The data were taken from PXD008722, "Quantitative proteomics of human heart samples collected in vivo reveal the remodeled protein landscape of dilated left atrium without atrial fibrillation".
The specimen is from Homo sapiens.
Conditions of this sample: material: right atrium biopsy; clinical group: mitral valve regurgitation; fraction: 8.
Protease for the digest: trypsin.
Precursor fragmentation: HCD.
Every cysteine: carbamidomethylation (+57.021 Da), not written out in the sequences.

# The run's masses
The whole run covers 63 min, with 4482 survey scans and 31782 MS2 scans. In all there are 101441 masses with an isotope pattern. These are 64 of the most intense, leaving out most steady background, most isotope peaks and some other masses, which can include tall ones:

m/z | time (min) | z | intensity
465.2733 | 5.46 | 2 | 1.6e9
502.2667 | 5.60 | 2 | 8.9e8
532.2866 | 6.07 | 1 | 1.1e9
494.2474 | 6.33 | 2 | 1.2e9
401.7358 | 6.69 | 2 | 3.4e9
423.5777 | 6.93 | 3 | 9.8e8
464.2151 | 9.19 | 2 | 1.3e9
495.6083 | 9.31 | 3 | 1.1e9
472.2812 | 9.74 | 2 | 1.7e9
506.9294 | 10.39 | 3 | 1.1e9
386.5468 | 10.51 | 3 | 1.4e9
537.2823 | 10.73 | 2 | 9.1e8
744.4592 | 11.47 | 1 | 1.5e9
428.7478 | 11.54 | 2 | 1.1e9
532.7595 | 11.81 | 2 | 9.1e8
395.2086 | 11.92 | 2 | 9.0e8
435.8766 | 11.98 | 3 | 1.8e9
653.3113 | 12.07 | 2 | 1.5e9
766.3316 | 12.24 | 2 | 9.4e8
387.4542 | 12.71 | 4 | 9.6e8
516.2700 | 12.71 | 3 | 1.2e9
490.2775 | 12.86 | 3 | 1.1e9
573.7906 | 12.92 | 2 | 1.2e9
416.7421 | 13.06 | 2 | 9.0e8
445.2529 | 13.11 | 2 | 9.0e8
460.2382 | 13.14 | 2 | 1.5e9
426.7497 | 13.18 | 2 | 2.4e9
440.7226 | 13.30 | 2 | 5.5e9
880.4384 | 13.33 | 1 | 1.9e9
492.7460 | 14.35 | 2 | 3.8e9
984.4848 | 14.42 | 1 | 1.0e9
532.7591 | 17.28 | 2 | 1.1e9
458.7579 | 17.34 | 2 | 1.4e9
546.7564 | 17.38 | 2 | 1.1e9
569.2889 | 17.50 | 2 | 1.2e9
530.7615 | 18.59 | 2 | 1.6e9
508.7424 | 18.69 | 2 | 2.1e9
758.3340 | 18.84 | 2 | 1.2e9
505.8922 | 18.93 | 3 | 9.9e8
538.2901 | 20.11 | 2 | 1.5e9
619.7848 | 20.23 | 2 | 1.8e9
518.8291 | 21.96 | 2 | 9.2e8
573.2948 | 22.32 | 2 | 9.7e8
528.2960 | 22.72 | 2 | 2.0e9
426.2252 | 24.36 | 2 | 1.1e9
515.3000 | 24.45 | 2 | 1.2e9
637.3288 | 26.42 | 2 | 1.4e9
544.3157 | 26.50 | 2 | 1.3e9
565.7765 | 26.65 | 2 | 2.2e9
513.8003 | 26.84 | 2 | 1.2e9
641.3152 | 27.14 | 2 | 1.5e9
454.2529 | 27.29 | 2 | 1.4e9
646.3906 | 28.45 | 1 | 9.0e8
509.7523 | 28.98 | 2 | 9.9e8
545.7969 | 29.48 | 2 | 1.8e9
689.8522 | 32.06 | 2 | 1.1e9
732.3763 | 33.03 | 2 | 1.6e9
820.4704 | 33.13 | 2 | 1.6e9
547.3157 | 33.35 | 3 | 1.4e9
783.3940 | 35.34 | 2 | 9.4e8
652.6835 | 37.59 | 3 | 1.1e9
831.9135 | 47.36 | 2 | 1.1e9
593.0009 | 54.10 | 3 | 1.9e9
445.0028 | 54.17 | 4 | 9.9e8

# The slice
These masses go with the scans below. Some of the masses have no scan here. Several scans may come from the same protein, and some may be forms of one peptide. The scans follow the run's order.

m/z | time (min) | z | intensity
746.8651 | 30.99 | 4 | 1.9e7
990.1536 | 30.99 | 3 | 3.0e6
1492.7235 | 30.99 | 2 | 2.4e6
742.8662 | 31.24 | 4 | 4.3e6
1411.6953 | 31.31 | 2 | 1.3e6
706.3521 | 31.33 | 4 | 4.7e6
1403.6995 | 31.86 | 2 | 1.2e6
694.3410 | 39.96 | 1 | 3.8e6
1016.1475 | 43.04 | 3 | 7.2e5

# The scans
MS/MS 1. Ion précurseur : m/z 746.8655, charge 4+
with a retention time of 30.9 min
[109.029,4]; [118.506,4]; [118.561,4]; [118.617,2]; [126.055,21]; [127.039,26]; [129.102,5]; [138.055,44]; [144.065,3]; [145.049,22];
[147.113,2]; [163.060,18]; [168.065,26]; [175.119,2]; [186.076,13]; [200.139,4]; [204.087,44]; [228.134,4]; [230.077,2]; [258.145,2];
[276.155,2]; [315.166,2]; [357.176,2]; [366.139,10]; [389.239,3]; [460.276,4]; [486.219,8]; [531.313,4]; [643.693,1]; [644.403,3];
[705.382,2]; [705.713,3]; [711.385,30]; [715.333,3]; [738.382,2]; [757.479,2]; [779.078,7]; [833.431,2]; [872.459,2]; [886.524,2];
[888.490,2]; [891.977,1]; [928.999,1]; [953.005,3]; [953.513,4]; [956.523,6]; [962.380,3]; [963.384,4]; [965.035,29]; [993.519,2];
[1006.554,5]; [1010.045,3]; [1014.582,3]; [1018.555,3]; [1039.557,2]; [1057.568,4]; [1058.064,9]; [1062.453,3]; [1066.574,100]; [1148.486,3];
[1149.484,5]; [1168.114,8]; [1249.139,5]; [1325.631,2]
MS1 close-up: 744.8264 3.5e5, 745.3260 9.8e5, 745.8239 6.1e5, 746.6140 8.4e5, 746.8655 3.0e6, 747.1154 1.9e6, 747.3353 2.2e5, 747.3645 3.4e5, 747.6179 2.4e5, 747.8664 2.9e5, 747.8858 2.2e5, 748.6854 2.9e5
Match: NLEKN(HexNAc2Hex4)STKQEILAALEK picked at isotope +1 90%
Peak identities:
y1-H2O	129.102
oxonium HexNAc fragment	138.055
oxonium HexNAc fragment	144.065
y1	147.113
oxonium HexNAc-2H2O	168.065
oxonium HexNAc-H2O	186.076
a2	200.139
oxonium HexNAc	204.087
b2	228.134
y2-H2O	258.145
y2	276.155
b3	357.176
oxonium HexHexNAc	366.139
y3	389.239
y4	460.276
y5	531.313
Y0+++	643.693
y6	644.403
Y1+++	711.385
y7	757.479
Y2+++	779.078
y8	886.524
b16++	891.977
Y0++	965.035
y9	1014.582
Y1++	1066.574
Y2++	1168.114
Y3++	1249.139

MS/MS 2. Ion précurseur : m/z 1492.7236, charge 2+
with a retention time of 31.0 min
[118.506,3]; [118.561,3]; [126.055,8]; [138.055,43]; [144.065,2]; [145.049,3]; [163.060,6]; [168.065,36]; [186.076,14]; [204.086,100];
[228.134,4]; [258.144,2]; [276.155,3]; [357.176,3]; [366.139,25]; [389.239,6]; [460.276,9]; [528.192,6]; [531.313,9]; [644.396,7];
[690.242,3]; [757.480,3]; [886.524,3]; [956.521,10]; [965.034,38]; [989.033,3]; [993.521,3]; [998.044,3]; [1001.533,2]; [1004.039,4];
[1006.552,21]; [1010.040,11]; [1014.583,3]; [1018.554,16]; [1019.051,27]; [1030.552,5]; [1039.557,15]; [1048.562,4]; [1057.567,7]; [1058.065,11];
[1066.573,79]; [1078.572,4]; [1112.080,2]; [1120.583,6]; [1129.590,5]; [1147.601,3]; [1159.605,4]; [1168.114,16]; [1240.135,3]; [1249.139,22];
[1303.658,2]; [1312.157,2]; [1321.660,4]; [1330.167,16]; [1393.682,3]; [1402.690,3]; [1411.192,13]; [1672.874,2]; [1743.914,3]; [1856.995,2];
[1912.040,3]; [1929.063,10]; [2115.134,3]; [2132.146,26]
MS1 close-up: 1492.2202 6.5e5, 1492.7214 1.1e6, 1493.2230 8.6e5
Match: NLEKN(HexNAc2Hex4)STKQEILAALEK picked at isotope +1 90%
Peak identities:
oxonium HexNAc fragment	138.055
oxonium HexNAc fragment	144.065
oxonium HexNAc-2H2O	168.065
oxonium HexNAc-H2O	186.076
oxonium HexNAc	204.086
b2	228.134
y2-H2O	258.144
y2	276.155
b3	357.176
oxonium HexHexNAc	366.139
y3	389.239
y4	460.276
oxonium Hex2HexNAc	528.192
y5	531.313
y6	644.396
y7	757.480
y8	886.524
Y0++	965.034
y9	1014.583
Y1++	1066.573
Y2++	1168.114
Y3++	1249.139
Y4++	1330.167
Y5++	1411.192
Y0	1929.063
Y1	2132.146

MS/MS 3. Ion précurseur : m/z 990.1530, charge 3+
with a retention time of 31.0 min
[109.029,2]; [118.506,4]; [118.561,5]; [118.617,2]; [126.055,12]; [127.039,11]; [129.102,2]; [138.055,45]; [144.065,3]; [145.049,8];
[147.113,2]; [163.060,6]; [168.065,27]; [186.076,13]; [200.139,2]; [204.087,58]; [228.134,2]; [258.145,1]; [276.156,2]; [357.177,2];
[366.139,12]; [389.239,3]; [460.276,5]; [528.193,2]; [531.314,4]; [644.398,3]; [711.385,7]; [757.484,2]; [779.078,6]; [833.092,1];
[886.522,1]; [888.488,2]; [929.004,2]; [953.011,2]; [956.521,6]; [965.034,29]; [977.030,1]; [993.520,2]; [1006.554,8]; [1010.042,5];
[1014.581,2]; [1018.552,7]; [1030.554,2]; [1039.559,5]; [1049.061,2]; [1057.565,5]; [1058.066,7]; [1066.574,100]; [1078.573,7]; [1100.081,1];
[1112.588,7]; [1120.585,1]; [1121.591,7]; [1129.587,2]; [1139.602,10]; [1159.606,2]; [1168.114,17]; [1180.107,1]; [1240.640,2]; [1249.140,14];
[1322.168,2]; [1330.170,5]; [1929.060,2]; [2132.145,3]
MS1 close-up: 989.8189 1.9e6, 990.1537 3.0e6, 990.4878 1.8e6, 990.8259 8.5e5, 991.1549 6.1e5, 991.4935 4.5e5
Match: NLEKN(HexNAc2Hex3Fuc1)STKQEILAALEK picked at isotope +1 90%
Peak identities:
y1-H2O	129.102
oxonium HexNAc fragment	138.055
oxonium HexNAc fragment	144.065
y1	147.113
oxonium HexNAc-2H2O	168.065
oxonium HexNAc-H2O	186.076
a2	200.139
oxonium HexNAc	204.087
b2	228.134
y2-H2O	258.145
y2	276.156
b3	357.177
oxonium HexHexNAc	366.139
y3	389.239
y4	460.276
oxonium Hex2HexNAc	528.193
y5	531.314
y6	644.398
Y1+++	711.385
y7	757.484
Y2+++	779.078
Y3+++	833.092
y8	886.522
Y0++	965.034
y9	1014.581
Y1++	1066.574
Y1+Fuc++	1139.602
Y2++	1168.114
Y3++	1249.140
Y4++	1330.170
Y0	1929.060
Y1	2132.145

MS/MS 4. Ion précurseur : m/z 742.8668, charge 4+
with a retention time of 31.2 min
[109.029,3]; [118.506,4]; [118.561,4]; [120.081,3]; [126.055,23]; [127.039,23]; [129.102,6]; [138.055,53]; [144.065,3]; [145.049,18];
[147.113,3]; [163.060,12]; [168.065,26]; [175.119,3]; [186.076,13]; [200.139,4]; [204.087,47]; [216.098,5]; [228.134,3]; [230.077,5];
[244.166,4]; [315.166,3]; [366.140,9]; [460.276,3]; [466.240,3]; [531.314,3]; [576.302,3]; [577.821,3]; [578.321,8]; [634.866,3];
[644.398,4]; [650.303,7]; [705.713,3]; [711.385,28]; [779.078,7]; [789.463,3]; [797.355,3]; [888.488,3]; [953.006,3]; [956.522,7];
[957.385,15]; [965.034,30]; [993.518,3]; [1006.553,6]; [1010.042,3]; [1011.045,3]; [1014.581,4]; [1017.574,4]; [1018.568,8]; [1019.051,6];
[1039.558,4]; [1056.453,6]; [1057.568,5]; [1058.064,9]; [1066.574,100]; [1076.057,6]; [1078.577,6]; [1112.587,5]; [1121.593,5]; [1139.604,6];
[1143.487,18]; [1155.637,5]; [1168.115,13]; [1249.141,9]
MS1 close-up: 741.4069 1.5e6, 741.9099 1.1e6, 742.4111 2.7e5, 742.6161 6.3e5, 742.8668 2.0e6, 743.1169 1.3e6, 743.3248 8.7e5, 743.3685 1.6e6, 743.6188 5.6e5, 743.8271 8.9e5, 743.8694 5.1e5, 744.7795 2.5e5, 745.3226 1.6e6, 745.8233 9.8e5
Match: NLEKN(HexNAc2Hex3Fuc1)STKQEILAALEK picked at isotope +1 90%
Peak identities:
y1-H2O	129.102
oxonium HexNAc fragment	138.055
oxonium HexNAc fragment	144.065
y1	147.113
oxonium HexNAc-2H2O	168.065
oxonium HexNAc-H2O	186.076
a2	200.139
oxonium HexNAc	204.087
b2	228.134
oxonium HexHexNAc	366.140
y4	460.276
y5	531.314
y6	644.398
Y1+++	711.385
Y2+++	779.078
Y0++	965.034
y9	1014.581
Y1++	1066.574
Y1+Fuc++	1139.604
Y2++	1168.115
Y3++	1249.141

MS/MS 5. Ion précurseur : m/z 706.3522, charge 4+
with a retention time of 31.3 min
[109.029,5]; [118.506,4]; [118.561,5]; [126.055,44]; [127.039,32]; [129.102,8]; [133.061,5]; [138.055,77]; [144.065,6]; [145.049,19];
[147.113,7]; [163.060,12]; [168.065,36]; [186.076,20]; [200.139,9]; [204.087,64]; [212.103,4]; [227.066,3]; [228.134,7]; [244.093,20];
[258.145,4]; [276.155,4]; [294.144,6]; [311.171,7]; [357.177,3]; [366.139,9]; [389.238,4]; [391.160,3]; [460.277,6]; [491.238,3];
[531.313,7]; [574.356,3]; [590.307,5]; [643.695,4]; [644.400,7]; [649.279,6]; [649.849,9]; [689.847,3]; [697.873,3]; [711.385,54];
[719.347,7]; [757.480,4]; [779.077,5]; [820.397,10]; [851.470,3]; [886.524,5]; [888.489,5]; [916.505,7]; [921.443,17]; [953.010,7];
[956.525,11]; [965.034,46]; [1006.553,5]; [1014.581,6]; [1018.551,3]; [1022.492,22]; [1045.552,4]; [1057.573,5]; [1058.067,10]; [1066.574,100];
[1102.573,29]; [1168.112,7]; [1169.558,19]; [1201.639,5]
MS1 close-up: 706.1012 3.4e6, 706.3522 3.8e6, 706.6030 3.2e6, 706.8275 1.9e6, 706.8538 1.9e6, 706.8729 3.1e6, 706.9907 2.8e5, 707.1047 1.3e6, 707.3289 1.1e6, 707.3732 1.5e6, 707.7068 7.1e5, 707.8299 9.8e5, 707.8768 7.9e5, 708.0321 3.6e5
Match: NLEKN(HexNAc2Hex3)STKQEILAALEK picked at isotope +1 90%
Peak identities:
y1-H2O	129.102
oxonium HexNAc fragment	138.055
oxonium HexNAc fragment	144.065
y1	147.113
oxonium HexNAc-2H2O	168.065
oxonium HexNAc-H2O	186.076
a2	200.139
oxonium HexNAc	204.087
b2	228.134
y2-H2O	258.145
y2	276.155
b3	357.177
oxonium HexHexNAc	366.139
y3	389.238
y4	460.277
y5	531.313
Y0+++	643.695
y6	644.400
Y1+++	711.385
y7	757.480
Y2+++	779.077
y15++	851.470
y8	886.524
Y0++	965.034
y9	1014.581
Y1++	1066.574
Y2++	1168.112

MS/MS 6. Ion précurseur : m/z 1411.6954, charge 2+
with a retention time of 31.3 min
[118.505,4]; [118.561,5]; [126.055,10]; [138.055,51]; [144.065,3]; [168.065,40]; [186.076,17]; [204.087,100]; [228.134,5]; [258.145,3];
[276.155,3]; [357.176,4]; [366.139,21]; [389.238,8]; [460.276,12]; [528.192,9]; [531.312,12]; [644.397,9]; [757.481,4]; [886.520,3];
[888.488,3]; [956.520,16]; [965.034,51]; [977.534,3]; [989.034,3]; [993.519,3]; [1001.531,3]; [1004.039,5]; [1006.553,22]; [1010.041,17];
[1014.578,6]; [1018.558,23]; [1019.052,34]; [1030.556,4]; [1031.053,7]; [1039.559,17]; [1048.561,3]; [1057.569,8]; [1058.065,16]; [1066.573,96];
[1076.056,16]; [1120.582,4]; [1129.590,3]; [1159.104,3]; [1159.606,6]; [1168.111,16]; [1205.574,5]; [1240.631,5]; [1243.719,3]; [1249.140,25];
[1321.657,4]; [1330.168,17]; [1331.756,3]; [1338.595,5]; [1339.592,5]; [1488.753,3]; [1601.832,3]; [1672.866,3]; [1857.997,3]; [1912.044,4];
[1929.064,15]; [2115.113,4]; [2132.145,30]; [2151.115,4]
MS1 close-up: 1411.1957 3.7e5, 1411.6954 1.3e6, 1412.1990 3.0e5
Match: NLEKN(HexNAc2Hex3)STKQEILAALEK picked at isotope +1 90%
Peak identities:
oxonium HexNAc fragment	138.055
oxonium HexNAc fragment	144.065
oxonium HexNAc-2H2O	168.065
oxonium HexNAc-H2O	186.076
oxonium HexNAc	204.087
b2	228.134
y2-H2O	258.145
y2	276.155
b3	357.176
oxonium HexHexNAc	366.139
y3	389.238
y4	460.276
oxonium Hex2HexNAc	528.192
y5	531.312
y6	644.397
y7	757.481
y8	886.520
Y0++	965.034
y9	1014.578
Y1++	1066.573
Y2++	1168.111
y11	1243.719
Y3++	1249.140
Y4++	1330.168
Y0	1929.064
Y1	2132.145

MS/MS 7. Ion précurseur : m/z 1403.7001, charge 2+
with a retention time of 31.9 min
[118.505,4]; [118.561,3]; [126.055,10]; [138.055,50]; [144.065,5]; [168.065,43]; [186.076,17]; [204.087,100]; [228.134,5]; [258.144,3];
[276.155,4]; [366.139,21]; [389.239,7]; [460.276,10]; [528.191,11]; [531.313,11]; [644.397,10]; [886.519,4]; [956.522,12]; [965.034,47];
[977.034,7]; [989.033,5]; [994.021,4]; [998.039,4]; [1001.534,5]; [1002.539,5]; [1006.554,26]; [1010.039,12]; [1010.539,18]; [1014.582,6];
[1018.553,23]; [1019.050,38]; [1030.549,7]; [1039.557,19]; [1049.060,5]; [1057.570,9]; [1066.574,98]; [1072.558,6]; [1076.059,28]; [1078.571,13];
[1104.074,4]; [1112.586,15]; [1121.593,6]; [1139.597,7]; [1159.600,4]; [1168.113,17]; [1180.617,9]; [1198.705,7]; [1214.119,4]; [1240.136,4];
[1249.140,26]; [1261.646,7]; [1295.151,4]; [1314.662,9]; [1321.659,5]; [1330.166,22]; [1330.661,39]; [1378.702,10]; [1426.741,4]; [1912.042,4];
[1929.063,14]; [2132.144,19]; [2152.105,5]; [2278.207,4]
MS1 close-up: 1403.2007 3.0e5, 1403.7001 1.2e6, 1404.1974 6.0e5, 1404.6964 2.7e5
Match: NLEKN(HexNAc2Hex2Fuc1)STKQEILAALEK picked at isotope +1 90%
Peak identities:
oxonium HexNAc fragment	138.055
oxonium HexNAc fragment	144.065
oxonium HexNAc-2H2O	168.065
oxonium HexNAc-H2O	186.076
oxonium HexNAc	204.087
b2	228.134
y2-H2O	258.144
y2	276.155
oxonium HexHexNAc	366.139
y3	389.239
y4	460.276
oxonium Hex2HexNAc	528.191
y5	531.313
y6	644.397
y8	886.519
Y0++	965.034
y9	1014.582
Y1++	1066.574
Y1+Fuc++	1139.597
Y2++	1168.113
Y3++	1249.140
Y4++	1330.166
Y4++ 13C	1330.661
Y0	1929.063
Y1	2132.144
Y1+Fuc	2278.207

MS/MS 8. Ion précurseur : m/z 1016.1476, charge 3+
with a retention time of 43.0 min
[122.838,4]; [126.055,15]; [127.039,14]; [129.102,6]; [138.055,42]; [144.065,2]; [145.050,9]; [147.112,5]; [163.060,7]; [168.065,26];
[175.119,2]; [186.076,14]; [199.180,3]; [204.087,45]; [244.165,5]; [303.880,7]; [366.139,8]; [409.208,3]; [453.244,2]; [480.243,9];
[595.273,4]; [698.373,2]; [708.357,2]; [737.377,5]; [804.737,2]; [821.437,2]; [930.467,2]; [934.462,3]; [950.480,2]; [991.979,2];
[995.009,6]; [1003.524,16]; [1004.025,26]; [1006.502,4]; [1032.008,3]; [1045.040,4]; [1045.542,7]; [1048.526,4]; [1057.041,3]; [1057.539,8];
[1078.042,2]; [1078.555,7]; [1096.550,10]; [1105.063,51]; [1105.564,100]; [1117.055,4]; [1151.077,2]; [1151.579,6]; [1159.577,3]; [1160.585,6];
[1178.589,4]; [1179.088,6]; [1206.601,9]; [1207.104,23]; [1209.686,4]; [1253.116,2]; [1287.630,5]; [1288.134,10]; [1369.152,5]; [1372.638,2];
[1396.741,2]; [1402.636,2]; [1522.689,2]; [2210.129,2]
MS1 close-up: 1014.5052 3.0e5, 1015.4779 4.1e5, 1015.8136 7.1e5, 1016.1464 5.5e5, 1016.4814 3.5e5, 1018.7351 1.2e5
Match: LIDNN(HexNAc2Hex3Fuc1)KTEKEILDAFDK picked at isotope +2 90%
Peak identities:
y1-H2O	129.102
oxonium HexNAc fragment	138.055
oxonium HexNAc fragment	144.065
y1	147.112
oxonium HexNAc-2H2O	168.065
oxonium HexNAc-H2O	186.076
a2	199.180
oxonium HexNAc	204.087
oxonium HexHexNAc	366.139
y3	409.208
y4	480.243
y5	595.273
b6	698.373
y6	708.357
Y2+++	804.737
y7	821.437
b16++	930.467
y8	950.480
Y0++	1003.524
Y0++ 13C	1004.025
Y1++	1105.063
Y1++ 13C	1105.564
Y2++	1206.601
Y2++ 13C	1207.104
Y3++	1287.630
Y3++ 13C	1288.134

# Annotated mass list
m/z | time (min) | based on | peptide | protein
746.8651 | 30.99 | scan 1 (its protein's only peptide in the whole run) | NLEKN(HexNAc2Hex4)STKQEILAALEK picked at isotope +1 | PSAP (rests on one peptide)
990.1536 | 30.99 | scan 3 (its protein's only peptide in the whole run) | NLEKN(HexNAc2Hex3Fuc1)STKQEILAALEK picked at isotope +1 | PSAP (rests on one peptide)
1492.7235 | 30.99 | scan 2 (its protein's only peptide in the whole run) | NLEKN(HexNAc2Hex4)STKQEILAALEK picked at isotope +1 | PSAP (rests on one peptide)
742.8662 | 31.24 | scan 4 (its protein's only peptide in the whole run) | NLEKN(HexNAc2Hex3Fuc1)STKQEILAALEK picked at isotope +1 | PSAP (rests on one peptide)
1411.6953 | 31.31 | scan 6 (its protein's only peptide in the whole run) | NLEKN(HexNAc2Hex3)STKQEILAALEK picked at isotope +1 | PSAP (rests on one peptide)
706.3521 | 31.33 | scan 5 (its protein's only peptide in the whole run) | NLEKN(HexNAc2Hex3)STKQEILAALEK picked at isotope +1 | PSAP (rests on one peptide)
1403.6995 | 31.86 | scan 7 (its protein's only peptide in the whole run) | NLEKN(HexNAc2Hex2Fuc1)STKQEILAALEK picked at isotope +1 | PSAP (rests on one peptide)
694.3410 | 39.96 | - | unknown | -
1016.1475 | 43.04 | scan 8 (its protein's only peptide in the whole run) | LIDNN(HexNAc2Hex3Fuc1)KTEKEILDAFDK picked at isotope +2 | PSAP (rests on one peptide)

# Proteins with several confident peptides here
- Scans 1, 2, 3, 4, 5, 6, 7 and 8: 2 peptides of Prosaposin (PSAP, P07602). These scans cover residues 328-344 and 422-438 of its 524 residues.